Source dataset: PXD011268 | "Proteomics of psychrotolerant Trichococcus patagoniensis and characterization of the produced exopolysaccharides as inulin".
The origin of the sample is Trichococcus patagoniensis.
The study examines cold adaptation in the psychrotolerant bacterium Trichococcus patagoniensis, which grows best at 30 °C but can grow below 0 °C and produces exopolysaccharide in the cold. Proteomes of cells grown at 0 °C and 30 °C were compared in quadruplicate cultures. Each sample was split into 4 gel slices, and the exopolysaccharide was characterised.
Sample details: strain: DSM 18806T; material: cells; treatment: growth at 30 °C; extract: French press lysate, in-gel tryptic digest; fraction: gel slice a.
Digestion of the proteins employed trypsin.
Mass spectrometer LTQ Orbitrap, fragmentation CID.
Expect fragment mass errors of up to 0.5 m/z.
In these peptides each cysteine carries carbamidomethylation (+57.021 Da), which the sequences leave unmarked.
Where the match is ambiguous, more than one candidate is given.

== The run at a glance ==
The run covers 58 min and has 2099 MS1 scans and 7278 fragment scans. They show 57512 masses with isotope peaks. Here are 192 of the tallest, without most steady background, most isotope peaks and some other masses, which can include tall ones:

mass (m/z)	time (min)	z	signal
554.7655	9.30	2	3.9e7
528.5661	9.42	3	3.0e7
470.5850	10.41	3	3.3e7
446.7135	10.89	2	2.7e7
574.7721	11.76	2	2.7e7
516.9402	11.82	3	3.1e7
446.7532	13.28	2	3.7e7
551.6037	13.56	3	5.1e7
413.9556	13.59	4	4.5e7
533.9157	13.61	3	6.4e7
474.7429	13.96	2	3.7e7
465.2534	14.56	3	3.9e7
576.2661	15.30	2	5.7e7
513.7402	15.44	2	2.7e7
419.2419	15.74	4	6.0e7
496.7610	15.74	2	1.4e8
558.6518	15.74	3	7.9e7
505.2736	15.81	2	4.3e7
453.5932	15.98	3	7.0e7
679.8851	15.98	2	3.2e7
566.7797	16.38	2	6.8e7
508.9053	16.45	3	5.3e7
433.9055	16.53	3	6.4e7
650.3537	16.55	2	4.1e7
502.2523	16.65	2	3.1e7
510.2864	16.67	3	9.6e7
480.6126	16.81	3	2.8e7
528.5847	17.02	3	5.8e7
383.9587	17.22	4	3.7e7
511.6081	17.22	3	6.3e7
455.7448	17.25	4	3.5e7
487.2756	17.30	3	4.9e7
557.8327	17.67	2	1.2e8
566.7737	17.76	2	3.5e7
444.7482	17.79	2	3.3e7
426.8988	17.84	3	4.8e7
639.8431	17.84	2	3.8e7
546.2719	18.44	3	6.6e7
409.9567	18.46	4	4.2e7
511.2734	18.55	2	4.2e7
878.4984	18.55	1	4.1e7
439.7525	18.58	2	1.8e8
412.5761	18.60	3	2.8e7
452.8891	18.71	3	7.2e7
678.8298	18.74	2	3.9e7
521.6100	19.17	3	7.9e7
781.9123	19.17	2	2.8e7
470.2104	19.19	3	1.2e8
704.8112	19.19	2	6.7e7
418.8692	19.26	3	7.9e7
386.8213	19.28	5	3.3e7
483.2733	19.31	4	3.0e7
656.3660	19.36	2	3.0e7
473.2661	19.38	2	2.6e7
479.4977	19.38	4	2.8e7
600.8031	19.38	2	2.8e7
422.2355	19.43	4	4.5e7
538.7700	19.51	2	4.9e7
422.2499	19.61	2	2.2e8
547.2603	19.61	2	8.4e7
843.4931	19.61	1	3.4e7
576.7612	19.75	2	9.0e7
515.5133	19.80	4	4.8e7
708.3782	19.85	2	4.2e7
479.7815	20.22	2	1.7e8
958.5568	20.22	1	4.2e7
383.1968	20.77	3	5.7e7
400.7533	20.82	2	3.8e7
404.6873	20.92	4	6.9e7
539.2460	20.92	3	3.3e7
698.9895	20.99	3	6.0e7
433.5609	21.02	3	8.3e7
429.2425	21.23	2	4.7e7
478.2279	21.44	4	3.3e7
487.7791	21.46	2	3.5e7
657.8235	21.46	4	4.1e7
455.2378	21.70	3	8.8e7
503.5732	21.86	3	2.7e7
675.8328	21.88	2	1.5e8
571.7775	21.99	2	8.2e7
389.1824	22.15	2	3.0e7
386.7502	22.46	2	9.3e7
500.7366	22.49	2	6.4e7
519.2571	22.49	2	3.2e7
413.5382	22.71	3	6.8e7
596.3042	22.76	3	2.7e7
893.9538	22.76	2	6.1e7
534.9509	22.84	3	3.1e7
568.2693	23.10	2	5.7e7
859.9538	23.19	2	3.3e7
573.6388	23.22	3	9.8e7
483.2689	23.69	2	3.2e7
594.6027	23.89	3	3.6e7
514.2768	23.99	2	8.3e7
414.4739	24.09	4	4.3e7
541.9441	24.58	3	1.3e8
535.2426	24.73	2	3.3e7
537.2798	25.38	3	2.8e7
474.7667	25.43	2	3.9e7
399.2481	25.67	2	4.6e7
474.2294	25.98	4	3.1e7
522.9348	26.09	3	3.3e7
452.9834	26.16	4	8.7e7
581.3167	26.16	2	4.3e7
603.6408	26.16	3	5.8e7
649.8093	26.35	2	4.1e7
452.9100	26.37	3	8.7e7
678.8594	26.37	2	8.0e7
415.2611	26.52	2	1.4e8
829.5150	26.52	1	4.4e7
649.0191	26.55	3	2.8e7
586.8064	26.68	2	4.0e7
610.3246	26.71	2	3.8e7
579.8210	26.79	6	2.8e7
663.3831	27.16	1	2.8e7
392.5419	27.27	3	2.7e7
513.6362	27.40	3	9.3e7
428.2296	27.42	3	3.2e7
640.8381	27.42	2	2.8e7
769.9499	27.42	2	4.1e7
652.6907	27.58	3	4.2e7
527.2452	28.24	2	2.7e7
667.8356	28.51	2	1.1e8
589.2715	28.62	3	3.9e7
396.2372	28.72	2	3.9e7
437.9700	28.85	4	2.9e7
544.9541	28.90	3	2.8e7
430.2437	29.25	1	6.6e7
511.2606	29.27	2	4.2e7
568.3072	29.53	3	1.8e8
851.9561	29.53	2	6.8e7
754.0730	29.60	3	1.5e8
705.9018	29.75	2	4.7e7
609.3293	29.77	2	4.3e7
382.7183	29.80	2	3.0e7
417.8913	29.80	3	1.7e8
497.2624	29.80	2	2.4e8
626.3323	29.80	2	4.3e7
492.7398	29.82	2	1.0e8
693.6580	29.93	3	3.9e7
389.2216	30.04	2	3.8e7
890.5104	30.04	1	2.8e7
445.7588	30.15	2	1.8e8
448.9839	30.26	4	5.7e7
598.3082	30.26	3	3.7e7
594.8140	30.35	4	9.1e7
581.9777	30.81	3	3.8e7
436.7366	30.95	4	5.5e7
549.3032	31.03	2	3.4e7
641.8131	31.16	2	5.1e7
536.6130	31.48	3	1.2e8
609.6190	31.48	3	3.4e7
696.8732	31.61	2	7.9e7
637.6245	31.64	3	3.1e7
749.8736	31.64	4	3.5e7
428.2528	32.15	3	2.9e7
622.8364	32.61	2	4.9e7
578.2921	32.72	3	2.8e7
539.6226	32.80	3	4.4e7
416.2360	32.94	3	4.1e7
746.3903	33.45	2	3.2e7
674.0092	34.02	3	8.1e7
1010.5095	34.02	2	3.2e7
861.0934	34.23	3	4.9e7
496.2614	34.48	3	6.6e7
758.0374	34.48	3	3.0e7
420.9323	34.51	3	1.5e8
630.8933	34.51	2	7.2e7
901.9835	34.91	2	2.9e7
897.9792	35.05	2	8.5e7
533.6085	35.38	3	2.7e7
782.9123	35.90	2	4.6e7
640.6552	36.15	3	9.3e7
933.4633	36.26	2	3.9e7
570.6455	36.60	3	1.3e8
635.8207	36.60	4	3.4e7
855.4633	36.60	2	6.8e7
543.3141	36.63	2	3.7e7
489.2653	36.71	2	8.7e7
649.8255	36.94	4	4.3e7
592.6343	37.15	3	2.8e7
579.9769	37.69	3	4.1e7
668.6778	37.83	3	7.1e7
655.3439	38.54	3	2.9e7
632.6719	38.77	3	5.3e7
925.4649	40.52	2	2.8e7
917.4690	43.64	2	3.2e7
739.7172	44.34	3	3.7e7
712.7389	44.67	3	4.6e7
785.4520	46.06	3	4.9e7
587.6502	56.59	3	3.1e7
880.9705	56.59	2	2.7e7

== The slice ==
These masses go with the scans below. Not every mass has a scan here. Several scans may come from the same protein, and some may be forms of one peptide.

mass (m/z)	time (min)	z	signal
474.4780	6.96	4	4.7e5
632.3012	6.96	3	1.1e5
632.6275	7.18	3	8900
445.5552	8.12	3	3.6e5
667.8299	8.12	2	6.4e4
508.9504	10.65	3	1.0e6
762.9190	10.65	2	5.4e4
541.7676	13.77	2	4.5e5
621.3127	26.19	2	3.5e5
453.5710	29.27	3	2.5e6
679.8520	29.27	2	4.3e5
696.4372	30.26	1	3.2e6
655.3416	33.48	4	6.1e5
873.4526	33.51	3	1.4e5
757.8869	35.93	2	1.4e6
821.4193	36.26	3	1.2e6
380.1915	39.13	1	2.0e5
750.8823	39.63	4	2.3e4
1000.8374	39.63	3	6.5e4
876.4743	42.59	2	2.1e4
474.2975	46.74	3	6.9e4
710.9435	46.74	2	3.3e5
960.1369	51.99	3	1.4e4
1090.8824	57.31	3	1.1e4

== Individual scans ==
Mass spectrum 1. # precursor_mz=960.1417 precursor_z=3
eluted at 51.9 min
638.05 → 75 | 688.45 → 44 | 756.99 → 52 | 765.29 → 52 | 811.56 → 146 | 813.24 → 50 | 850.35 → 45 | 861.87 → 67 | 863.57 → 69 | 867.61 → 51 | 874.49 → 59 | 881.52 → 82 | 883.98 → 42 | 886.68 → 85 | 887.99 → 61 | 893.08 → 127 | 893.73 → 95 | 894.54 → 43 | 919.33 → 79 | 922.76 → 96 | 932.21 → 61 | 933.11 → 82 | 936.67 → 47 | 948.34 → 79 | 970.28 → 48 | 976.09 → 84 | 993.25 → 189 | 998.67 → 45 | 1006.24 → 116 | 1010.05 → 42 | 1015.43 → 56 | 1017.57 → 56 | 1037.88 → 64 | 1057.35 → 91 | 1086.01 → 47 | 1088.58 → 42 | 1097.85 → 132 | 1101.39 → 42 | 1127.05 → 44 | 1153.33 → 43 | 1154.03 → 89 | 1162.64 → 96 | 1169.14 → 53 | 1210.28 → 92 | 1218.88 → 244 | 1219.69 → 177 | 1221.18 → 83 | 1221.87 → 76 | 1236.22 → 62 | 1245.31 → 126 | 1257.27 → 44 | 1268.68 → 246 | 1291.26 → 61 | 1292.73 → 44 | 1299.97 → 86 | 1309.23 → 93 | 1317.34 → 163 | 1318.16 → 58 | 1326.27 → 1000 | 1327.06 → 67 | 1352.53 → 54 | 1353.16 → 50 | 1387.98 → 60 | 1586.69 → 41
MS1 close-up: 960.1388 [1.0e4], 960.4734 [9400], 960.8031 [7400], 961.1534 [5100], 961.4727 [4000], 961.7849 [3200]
Proposed peptides:
1. NIDVNECVAEINKSANTIQDFLQSR 99%
Protein: AIPR protein (C8U37_103125, A0A2T5IPM6)
Assigned peaks: 1326.27 y23^2, 1268.68 y22^2, 1218.88 y21^2, 993.25 b18^2, 1317.34 y23-17^2 or y23-18^2, 811.56 y14^2, 1097.85 y19^2, 893.08 y7, 1245.31 b22^2, 1006.24 y8, 1309.23 b23^2, 1210.28 y21-17^2 or y21-18^2, 1057.35 b19^2, 1299.97 b23-18^2, 886.68 b16^2, 1221.18 y10, 932.21 y16^2, 1352.53 b24^2, 765.29 y6, 867.61 y15^2, 936.67 b17^2, 1257.27 b11

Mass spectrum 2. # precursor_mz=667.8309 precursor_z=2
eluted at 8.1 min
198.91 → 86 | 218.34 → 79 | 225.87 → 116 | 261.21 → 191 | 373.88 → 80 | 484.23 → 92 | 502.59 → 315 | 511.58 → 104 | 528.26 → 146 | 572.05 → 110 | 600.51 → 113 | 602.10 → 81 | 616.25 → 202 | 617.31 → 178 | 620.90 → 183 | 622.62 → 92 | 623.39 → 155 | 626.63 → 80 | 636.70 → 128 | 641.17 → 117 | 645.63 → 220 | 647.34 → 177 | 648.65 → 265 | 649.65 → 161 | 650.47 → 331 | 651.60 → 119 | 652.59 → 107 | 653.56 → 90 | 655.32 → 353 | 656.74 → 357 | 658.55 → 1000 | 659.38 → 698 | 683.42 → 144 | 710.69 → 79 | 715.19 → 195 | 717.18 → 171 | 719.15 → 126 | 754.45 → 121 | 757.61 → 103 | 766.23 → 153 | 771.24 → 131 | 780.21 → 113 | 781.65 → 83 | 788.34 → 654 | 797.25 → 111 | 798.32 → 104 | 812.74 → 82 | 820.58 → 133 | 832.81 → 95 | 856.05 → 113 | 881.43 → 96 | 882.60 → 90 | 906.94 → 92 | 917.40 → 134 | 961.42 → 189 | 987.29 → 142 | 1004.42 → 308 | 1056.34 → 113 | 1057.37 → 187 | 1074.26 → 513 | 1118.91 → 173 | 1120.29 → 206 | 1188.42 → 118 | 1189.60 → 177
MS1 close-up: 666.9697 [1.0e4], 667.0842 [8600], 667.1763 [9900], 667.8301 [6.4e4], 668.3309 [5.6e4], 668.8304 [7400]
Proposed peptides:
1. TNDSEATNKLNK 99%
Protein: DNA helicase RecQ (C8U37_1243, A0A2T5IB84)
Assigned peaks: 658.55 parent-18^2, 788.34 y7, 1074.26 b10, 502.59 y9^2, 1004.42 y9, 616.25 y5, 261.21 y2, 961.42 b9, 1057.37 b10-17, 717.18 y6, 917.40 y8, 719.15 b7, 1188.42 b11, 1056.34 b10-18, 484.23 y4-18, 198.91 b2-17, 373.88 y3

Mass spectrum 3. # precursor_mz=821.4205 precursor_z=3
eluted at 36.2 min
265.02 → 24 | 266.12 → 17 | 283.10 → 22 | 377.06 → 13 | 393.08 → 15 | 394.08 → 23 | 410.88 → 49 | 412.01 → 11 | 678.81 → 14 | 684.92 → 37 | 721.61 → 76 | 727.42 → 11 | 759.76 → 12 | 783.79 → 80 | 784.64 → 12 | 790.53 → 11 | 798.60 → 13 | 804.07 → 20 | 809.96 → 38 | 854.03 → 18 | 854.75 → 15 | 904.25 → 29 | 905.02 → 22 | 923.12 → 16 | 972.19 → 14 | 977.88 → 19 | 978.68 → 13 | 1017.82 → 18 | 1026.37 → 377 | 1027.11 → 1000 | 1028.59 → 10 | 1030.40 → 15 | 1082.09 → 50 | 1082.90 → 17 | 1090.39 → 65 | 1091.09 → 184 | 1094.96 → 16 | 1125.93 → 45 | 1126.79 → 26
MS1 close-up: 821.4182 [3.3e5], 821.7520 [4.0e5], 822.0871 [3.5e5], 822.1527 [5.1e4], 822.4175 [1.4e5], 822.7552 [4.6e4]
Proposed peptides:
1. NPAQPFTTSSLQQEAANKLNFR 90%
Protein: DNA topoisomerase 1 (topA, A0A2T5IKX9)
Assigned peaks: 1026.37 y18^2, 783.79 y21^3, 1090.39 y19^2, 1125.93 y20^2, 684.92 y18^3, 265.02 b3-18, 394.08 b4-17, 283.10 b3

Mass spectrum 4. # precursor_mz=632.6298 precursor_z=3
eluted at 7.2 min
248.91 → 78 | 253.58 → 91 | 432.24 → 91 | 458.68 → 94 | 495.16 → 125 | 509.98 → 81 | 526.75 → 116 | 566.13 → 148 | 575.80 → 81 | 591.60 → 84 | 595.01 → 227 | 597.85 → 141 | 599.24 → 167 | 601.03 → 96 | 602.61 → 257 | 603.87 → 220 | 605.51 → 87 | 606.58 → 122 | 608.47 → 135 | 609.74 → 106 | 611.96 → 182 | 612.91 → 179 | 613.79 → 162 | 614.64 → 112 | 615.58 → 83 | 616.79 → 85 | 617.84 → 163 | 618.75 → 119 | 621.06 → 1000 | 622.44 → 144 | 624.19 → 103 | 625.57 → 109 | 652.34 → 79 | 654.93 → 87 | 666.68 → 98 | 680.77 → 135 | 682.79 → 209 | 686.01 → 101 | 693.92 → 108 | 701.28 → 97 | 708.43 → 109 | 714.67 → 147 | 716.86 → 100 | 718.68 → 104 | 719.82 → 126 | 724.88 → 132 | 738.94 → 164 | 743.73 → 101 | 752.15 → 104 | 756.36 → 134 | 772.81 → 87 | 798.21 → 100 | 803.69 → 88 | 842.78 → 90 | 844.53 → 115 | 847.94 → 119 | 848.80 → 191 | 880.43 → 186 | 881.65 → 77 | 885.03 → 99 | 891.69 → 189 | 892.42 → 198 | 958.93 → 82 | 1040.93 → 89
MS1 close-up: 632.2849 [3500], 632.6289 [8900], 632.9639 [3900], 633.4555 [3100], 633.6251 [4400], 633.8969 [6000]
Proposed peptides:
1. LSEQKEEN(deam)GQAGNPEHK 75%
2. LSEQKEENGQ(deam)AGNPEHK 15%
Too few site-determining ions to place the modification firmly.
Protein: DNA helicase RecQ (C8U37_1243, A0A2T5IB84)
Assigned peaks under the best match: 880.43 y8, 608.47 b11^2, 719.82 y13^2, 526.75 y10^2, 844.53 b7, 693.92 b13^2, 624.19 y5, 591.60 y11^2

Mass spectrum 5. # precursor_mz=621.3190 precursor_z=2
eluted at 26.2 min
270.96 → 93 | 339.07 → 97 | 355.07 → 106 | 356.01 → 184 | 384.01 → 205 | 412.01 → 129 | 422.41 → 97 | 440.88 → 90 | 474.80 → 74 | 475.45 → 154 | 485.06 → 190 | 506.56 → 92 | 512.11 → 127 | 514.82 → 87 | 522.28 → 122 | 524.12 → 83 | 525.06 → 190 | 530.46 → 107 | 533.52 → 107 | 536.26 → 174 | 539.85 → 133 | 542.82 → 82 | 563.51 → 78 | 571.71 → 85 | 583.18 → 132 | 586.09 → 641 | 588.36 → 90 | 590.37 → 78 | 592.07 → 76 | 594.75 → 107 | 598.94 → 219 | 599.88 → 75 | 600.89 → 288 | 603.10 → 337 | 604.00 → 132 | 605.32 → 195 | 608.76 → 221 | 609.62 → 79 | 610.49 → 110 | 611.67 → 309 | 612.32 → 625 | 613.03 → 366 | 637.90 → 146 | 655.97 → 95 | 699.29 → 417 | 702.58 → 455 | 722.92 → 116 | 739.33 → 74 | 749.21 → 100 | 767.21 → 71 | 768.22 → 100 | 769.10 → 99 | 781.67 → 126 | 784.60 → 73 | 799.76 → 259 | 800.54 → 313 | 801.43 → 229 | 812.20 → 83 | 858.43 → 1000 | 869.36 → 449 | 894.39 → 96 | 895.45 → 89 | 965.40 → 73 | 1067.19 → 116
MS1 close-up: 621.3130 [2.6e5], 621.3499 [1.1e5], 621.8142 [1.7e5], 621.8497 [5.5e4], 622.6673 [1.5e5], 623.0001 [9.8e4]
Proposed peptides:
1. EGSVGLITYM(ox)R 99%
Protein: DNA topoisomerase 1 (topA, A0A2T5IKX9)
Assigned peaks: 586.09 y4, 612.32 parent-18^2, 869.36 y7, 699.29 y5, 613.03 parent-17^2, 485.06 y3, 412.01 b5-18, 355.07 b4-18, 812.20 y6, 739.33 b8-18

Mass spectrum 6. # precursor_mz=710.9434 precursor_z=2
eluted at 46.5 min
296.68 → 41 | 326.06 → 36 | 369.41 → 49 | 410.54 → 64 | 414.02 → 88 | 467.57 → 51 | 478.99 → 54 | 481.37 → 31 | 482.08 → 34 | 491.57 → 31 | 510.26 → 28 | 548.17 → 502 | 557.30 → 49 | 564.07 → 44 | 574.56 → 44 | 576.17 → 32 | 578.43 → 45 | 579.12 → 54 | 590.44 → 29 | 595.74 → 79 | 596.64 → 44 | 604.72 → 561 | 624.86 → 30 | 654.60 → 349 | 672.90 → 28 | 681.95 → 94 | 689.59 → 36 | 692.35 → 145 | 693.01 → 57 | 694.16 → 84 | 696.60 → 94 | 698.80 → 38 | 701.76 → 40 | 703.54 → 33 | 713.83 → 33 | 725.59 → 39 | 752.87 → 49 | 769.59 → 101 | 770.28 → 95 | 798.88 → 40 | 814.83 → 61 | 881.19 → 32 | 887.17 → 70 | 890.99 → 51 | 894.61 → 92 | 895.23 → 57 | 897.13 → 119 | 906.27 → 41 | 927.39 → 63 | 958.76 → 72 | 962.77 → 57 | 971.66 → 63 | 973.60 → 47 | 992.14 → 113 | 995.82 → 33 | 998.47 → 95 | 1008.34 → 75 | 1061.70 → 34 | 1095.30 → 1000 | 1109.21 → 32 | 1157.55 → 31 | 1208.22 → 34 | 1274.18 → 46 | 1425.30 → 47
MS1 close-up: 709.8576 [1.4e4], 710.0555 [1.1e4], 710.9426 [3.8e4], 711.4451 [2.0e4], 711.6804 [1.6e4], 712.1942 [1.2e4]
Proposed peptides:
1. LVLPTPDLLVNVK 98%
Protein: Ribonuclease J (rnj, A0A2T5IRE2)
Assigned peaks: 1095.30 y10, 604.72 y11^2, 548.17 y10^2, 654.60 y12^2, 897.13 y8, 998.47 y9, 701.76 parent-18^2, 326.06 b3, 1157.55 b11-18

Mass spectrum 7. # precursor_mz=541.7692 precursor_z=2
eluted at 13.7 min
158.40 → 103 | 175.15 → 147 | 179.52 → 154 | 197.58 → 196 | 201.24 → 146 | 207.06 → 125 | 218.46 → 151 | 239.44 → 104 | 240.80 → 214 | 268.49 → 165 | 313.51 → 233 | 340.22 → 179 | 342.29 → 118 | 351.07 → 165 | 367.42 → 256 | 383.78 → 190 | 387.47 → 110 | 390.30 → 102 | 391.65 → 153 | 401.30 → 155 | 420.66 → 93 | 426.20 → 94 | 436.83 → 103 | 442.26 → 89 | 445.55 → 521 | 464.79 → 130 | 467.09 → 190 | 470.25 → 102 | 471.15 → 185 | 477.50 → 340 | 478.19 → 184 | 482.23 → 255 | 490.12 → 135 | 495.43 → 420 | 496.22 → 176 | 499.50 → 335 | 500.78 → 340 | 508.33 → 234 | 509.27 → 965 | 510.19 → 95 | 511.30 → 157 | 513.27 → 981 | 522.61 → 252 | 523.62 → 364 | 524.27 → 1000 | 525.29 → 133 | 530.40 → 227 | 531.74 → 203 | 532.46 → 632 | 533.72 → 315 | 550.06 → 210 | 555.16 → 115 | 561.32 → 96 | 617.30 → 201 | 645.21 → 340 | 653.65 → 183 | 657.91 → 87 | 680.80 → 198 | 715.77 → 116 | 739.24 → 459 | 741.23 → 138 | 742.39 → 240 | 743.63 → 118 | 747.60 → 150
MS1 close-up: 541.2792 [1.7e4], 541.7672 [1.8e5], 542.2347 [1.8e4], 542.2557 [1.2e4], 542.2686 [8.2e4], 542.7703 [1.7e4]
Proposed peptides: no confident match

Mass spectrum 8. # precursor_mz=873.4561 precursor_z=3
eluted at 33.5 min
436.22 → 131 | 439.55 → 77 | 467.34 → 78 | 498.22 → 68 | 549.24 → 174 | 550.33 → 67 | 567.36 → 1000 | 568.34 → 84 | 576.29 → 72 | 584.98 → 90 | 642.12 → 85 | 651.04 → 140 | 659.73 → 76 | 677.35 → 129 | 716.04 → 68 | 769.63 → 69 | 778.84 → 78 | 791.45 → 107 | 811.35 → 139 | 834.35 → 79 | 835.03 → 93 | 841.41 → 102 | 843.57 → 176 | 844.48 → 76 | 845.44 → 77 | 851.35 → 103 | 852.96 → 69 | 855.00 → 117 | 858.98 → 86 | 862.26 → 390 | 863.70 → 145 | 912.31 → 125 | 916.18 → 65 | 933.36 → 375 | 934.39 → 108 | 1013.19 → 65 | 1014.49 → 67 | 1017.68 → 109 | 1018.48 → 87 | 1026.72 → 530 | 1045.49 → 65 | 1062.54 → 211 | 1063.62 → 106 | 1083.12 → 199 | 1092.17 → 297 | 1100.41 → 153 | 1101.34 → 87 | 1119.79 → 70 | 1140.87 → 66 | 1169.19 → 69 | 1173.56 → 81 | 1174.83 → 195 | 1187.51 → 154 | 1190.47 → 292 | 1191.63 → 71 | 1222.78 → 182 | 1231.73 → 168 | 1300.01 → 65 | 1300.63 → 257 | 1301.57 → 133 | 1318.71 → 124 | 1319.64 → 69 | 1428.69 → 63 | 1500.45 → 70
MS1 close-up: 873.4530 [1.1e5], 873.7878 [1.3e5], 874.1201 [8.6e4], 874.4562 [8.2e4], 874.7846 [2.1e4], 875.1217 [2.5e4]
Proposed peptides:
1. RNPAQPFTTSSLQQEAANKLNFR 99%
Protein: DNA topoisomerase 1 (topA, A0A2T5IKX9)
Assigned peaks: 567.36 b5, 1026.72 y18^2, 862.26 y7, 933.36 y8, 1092.17 b20^2, 1190.47 y10, 1300.63 b12, 1062.54 y9, 1083.12 b20-18^2, 1174.83 y21^2, 1222.78 b22^2 or y22-18^2, 843.57 b15^2, 549.24 y4, 1231.73 y22^2, 1187.51 b11, 1100.41 b10, 651.04 b12^2 or y11-18^2, 811.35 b7, 1301.57 b12 M+1, 436.22 y3, 677.35 y5, 912.31 b8, 1318.71 y11, 1017.68 y18-18^2, 934.39 y8 M+1, 791.45 y6, 1063.62 y9 M+1, 1101.34 b10 M+1, 568.34 b5 M+1, 1173.56 y10-17, 834.35 b15-18^2, 778.84 b14^2, 467.34 y8^2, 659.73 y11^2, 1191.63 y10 M+1, 1319.64 y11 M+1, 550.33 y4 M+1, 1045.49 y9-17, 1428.69 b13

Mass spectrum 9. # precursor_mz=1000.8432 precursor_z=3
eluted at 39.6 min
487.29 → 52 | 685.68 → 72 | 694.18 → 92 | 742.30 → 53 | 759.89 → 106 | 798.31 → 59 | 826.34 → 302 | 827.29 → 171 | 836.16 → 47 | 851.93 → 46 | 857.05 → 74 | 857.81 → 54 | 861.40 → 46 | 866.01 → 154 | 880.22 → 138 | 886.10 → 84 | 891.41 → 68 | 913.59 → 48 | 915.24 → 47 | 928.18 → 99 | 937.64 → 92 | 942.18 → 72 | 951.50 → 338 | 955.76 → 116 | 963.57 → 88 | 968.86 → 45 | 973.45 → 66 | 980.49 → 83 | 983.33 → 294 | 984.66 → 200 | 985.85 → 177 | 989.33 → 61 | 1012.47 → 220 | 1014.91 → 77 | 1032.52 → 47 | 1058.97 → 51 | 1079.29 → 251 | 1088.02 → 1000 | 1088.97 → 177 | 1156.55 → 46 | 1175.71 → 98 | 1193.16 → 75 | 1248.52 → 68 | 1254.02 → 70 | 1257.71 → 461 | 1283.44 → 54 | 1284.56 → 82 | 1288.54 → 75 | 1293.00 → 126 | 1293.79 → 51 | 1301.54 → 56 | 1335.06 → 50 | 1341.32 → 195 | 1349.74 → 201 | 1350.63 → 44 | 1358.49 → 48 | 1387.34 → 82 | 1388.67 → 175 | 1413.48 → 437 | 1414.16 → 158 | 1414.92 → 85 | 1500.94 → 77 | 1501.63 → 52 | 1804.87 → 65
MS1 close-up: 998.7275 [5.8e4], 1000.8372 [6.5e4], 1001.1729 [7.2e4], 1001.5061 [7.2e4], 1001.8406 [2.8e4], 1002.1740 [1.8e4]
Proposed peptides:
1. NINDYRDGQVLVLETGNSGEPLEALQR 99%
Protein: Ribonuclease J (rnj, A0A2T5IRE2)
Assigned peaks: 1088.02 b20^2, 1257.71 b23^2, 1413.48 b26^2, 951.50 b17^2, 826.34 y7, 1079.29 b20-18^2, 1012.47 y9, 1349.74 b25^2, 827.29 y7 M+1, 866.01 b15^2, 1293.00 b24^2, 955.76 y8, 1175.71 b10, 937.64 y8-18, 1284.56 b24-18^2 or b24-17^2, 1387.34 y25^2, 1288.54 b11, 1193.16 b22^2, 891.41 b7, 487.29 y4, 913.59 y17^2

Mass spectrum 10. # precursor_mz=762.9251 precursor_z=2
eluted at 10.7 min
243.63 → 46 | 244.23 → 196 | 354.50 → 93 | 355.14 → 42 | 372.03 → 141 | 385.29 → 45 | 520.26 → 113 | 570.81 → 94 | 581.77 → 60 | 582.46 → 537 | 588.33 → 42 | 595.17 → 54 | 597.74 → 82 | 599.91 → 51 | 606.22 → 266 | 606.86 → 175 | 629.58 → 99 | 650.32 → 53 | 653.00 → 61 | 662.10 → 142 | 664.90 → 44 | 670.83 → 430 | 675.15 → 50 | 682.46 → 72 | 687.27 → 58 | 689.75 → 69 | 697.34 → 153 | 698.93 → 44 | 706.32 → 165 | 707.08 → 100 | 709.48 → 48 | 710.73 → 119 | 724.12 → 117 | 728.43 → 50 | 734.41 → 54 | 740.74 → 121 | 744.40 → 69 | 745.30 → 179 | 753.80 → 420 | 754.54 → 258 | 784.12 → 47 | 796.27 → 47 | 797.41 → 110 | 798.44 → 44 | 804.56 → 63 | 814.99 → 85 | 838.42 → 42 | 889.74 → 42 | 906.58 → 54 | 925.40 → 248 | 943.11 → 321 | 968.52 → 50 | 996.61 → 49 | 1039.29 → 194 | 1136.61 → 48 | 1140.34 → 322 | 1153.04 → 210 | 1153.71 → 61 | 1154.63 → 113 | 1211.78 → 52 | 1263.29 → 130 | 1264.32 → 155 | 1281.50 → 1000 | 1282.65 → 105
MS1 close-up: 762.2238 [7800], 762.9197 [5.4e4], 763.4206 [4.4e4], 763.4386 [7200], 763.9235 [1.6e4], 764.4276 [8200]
Proposed peptides:
1. IAEATNSQKPIQPK 99%
Protein: AIPR protein (C8U37_103125, A0A2T5IPM6)
Assigned peaks: 1281.50 b12, 582.46 y5, 670.83 y12^2, 753.80 parent-18^2, 1140.34 y10, 943.11 b9, 606.22 y11^2, 925.40 y8, 244.23 y2, 1039.29 y9, 706.32 y13^2, 697.34 y13-18^2, 372.03 y3, 520.26 y9^2, 1282.65 b12 M+1, 570.81 y10^2, 814.99 b8, 687.27 b7, 1136.61 b11-17, 355.14 y3-17, 838.42 y7

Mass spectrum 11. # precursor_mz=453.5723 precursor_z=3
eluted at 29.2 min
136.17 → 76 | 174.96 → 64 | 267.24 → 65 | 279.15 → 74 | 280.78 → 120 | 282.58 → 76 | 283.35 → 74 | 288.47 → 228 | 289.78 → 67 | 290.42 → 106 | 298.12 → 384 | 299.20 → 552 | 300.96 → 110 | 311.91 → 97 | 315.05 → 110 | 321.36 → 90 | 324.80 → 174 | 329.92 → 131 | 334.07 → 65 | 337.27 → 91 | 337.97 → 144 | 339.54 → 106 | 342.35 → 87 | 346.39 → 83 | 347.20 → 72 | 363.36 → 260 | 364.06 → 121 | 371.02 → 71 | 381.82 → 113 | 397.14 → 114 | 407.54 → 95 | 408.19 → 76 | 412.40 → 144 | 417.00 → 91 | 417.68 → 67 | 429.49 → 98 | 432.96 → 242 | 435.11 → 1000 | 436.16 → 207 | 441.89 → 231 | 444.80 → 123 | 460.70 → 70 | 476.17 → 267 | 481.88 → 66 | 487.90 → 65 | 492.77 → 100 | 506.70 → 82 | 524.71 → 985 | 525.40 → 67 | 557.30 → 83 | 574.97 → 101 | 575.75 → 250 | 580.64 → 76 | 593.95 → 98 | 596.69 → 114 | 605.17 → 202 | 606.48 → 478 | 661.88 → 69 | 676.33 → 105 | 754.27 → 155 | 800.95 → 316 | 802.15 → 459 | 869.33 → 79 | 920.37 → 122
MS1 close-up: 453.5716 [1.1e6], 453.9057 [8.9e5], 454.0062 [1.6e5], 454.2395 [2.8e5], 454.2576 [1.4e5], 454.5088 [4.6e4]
Proposed peptides:
1. FYKPFAEELSK 99%
Protein: DNA topoisomerase 1 (topA, A0A2T5IKX9)
Assigned peaks: 524.71 y9^2, 606.48 y10^2, 476.17 y4, 605.17 y5, 754.27 b6, 412.40 y7^2, 920.37 y8, 676.33 y6, 342.35 b5^2, 506.70 b8^2, 136.17 Imm-Y, 460.70 y8^2

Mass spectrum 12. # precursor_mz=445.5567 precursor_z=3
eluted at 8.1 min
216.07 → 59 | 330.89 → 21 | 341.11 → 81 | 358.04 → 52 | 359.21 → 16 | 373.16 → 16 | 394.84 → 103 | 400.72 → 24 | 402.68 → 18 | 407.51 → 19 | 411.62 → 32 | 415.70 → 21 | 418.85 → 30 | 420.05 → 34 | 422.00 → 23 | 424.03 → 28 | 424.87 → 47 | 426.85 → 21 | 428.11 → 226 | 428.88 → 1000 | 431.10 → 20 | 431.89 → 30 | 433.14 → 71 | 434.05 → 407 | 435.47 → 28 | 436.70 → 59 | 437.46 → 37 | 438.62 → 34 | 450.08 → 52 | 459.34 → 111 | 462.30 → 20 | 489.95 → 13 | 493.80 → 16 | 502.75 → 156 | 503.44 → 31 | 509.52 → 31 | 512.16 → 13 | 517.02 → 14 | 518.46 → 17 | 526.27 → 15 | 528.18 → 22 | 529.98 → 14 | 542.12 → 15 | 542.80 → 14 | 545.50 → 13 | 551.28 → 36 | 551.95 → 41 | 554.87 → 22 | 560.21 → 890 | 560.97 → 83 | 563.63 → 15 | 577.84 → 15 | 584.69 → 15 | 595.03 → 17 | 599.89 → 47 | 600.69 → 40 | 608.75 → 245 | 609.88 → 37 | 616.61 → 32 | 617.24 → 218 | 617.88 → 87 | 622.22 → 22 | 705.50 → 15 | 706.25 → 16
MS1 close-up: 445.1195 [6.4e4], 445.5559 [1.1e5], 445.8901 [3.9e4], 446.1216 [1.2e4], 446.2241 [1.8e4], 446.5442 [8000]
Proposed peptides:
1. TNDSEATNKLNK 99%
Protein: DNA helicase RecQ (C8U37_1243, A0A2T5IB84)
Assigned peaks: 560.21 y10^2, 608.75 y11-17^2 or y11-18^2, 617.24 y11^2, 502.75 y9^2, 459.34 y8^2, 394.84 y7^2, 216.07 b2

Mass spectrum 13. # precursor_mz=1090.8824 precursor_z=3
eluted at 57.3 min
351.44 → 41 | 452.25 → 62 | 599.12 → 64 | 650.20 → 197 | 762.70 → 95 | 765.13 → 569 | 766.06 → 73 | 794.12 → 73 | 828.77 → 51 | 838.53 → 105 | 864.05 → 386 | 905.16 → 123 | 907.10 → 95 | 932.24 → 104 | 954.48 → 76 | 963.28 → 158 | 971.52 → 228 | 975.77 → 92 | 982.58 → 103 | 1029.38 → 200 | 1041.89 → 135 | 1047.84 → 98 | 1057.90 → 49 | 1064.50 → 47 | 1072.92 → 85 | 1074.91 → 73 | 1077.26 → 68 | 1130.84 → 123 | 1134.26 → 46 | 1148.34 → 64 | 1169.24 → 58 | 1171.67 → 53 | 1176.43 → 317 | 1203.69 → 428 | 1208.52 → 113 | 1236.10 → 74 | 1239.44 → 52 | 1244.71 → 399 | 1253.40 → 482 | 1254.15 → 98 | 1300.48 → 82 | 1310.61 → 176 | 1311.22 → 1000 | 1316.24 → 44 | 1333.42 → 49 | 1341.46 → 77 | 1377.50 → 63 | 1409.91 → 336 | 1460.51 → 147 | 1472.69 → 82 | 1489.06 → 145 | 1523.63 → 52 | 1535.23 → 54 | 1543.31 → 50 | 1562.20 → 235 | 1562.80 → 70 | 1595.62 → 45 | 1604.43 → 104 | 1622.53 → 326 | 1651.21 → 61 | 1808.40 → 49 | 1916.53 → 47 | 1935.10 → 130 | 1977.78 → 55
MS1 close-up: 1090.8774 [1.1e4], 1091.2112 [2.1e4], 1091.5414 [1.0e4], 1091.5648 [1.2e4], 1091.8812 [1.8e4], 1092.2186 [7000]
Proposed peptides: none found

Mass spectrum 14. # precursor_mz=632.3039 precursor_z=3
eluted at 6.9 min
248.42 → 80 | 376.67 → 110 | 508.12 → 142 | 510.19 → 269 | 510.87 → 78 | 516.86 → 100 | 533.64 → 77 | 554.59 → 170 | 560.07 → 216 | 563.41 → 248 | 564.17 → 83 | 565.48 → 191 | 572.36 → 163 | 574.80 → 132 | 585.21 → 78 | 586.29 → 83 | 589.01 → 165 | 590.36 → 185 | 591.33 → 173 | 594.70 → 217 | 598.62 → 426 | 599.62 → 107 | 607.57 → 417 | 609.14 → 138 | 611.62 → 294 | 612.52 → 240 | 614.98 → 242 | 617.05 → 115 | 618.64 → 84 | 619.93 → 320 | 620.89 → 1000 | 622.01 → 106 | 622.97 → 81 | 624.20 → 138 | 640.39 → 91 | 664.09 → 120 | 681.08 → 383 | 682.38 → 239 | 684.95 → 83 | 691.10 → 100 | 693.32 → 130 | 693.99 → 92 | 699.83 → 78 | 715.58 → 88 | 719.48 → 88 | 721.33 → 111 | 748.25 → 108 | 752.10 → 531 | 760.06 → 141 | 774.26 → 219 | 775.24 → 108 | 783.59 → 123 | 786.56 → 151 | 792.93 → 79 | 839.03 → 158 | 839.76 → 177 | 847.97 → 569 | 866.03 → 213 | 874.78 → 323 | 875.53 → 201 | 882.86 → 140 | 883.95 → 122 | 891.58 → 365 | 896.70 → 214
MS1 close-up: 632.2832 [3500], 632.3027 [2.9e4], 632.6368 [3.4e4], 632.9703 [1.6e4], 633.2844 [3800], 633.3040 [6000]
Proposed peptides:
1. LSEQKEENGQAGNPEHK 99%
Protein: DNA helicase RecQ (C8U37_1243, A0A2T5IB84)
Assigned peaks: 847.97 y15^2, 752.10 y7, 598.62 b11-18^2, 607.57 b11^2, 681.08 y6, 891.58 y16^2, 874.78 b16^2, 510.19 y4, 572.36 b10^2, 508.12 b9^2, 624.20 y5, 693.32 b13^2, 719.48 y13^2

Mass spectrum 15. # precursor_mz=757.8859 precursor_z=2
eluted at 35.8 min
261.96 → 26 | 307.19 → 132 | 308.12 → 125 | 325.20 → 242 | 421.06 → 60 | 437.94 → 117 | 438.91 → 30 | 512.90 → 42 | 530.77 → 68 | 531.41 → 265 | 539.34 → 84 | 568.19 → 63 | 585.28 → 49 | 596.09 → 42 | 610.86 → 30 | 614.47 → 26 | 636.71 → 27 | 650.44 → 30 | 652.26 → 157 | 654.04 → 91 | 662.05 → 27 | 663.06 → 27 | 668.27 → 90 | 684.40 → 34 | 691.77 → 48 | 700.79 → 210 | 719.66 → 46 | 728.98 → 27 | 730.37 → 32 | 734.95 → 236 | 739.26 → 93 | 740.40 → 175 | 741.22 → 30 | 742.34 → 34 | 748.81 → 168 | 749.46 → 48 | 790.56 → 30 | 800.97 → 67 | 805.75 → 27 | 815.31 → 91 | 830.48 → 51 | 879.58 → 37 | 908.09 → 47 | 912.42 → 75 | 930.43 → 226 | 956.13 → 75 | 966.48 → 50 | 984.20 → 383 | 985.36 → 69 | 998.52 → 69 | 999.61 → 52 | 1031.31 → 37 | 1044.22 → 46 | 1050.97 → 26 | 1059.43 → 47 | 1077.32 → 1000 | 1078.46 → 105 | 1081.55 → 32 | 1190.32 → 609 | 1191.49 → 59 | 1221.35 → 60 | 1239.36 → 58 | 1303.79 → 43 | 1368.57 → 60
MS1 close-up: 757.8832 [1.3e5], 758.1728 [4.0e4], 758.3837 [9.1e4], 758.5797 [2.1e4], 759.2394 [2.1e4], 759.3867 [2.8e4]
Proposed peptides: no confident match

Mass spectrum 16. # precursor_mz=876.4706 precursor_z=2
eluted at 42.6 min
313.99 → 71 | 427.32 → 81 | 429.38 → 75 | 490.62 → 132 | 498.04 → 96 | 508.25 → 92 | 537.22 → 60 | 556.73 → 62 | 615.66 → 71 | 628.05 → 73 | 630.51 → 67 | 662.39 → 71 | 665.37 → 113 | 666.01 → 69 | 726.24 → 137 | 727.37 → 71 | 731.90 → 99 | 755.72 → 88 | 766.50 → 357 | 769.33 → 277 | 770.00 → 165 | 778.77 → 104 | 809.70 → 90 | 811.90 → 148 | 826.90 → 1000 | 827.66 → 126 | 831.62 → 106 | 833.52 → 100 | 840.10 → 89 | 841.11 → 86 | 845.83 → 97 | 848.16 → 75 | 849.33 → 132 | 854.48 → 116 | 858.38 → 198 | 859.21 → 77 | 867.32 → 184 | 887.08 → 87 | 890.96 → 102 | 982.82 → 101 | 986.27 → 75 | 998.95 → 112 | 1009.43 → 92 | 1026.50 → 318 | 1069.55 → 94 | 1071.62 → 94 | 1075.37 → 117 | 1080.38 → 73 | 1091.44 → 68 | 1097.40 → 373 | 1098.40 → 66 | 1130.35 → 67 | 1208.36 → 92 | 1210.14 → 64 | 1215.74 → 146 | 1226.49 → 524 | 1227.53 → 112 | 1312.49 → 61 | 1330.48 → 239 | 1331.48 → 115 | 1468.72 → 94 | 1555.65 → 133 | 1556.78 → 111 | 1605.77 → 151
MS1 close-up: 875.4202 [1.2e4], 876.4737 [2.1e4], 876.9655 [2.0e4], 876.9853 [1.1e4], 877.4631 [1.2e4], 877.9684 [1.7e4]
Proposed peptides:
1. VPSEIEAFLTKDQFK 99%
Protein: DNA topoisomerase 1 (topA, A0A2T5IKX9)
Assigned peaks: 826.90 y14^2, 1226.49 y10, 1097.40 y9, 766.50 y6, 1026.50 y8, 1330.48 b12, 867.32 parent-18^2, 1605.77 b14, 1215.74 b11, 726.24 b7, 1555.65 y13, 1331.48 b12 M+1, 665.37 y5, 1227.53 y10 M+1, 1556.78 y13 M+1, 1468.72 y12, 1069.55 b10-18, 508.25 b5-18, 1009.43 y8-17, 986.27 b9, 1080.38 y9-17, 727.37 b7 M+1, 666.01 b12^2, 1098.40 y9 M+1, 1312.49 b12-18, 537.22 y4

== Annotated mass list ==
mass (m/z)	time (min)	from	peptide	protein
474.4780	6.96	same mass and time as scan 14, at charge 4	LSEQKEENGQAGNPEHK	DNA helicase RecQ (A0A2T5IB84)
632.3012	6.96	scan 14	LSEQKEENGQAGNPEHK	DNA helicase RecQ (A0A2T5IB84)
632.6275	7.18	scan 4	LSEQKEEN(deam)GQAGNPEHK (site uncertain)	DNA helicase RecQ (A0A2T5IB84)
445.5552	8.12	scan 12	TNDSEATNKLNK	DNA helicase RecQ (A0A2T5IB84)
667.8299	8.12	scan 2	TNDSEATNKLNK	DNA helicase RecQ (A0A2T5IB84)
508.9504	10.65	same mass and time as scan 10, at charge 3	IAEATNSQKPIQPK	AIPR protein (A0A2T5IPM6)
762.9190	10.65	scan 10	IAEATNSQKPIQPK	AIPR protein (A0A2T5IPM6)
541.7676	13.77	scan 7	unlabelled	-
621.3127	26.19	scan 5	EGSVGLITYM(ox)R	topA
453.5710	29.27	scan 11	FYKPFAEELSK	topA
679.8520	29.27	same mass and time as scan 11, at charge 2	FYKPFAEELSK	topA
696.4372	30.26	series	probably a PEG-type polymer or detergent, one of a series with steps of C2H4O	-
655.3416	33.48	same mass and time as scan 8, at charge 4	RNPAQPFTTSSLQQEAANKLNFR	topA
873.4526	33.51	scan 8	RNPAQPFTTSSLQQEAANKLNFR	topA
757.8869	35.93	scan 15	unlabelled	-
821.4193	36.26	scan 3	NPAQPFTTSSLQQEAANKLNFR	topA
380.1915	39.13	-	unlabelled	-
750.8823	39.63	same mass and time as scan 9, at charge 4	NINDYRDGQVLVLETGNSGEPLEALQR	rnj
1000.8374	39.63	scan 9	NINDYRDGQVLVLETGNSGEPLEALQR	rnj
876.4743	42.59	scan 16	VPSEIEAFLTKDQFK	topA
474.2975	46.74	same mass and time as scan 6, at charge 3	LVLPTPDLLVNVK	rnj
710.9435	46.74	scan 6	LVLPTPDLLVNVK	rnj
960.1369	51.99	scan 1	NIDVNECVAEINKSANTIQDFLQSR	AIPR protein (A0A2T5IPM6)
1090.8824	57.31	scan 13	unlabelled	-

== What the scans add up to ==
- Scans 1 and 10: 2 peptides of AIPR protein (C8U37_103125, A0A2T5IPM6). These scans cover residues 83-107 and 333-346 of its 597 residues.
- Scans 2, 4, 12 and 14: 2 peptides of DNA helicase RecQ (C8U37_1243, A0A2T5IB84). These scans cover residues 348-359 and 605-621 of its 732 residues.
- Scans 3, 5, 8, 11 and 16: 5 peptides of DNA topoisomerase 1 (topA, A0A2T5IKX9). These scans cover residues 249-271, 291-301, 356-370 and 548-558 of its 689 residues.
- Scans 6 and 9: 2 peptides of Ribonuclease J (rnj, A0A2T5IRE2). These scans cover residues 269-308 of its 559 residues.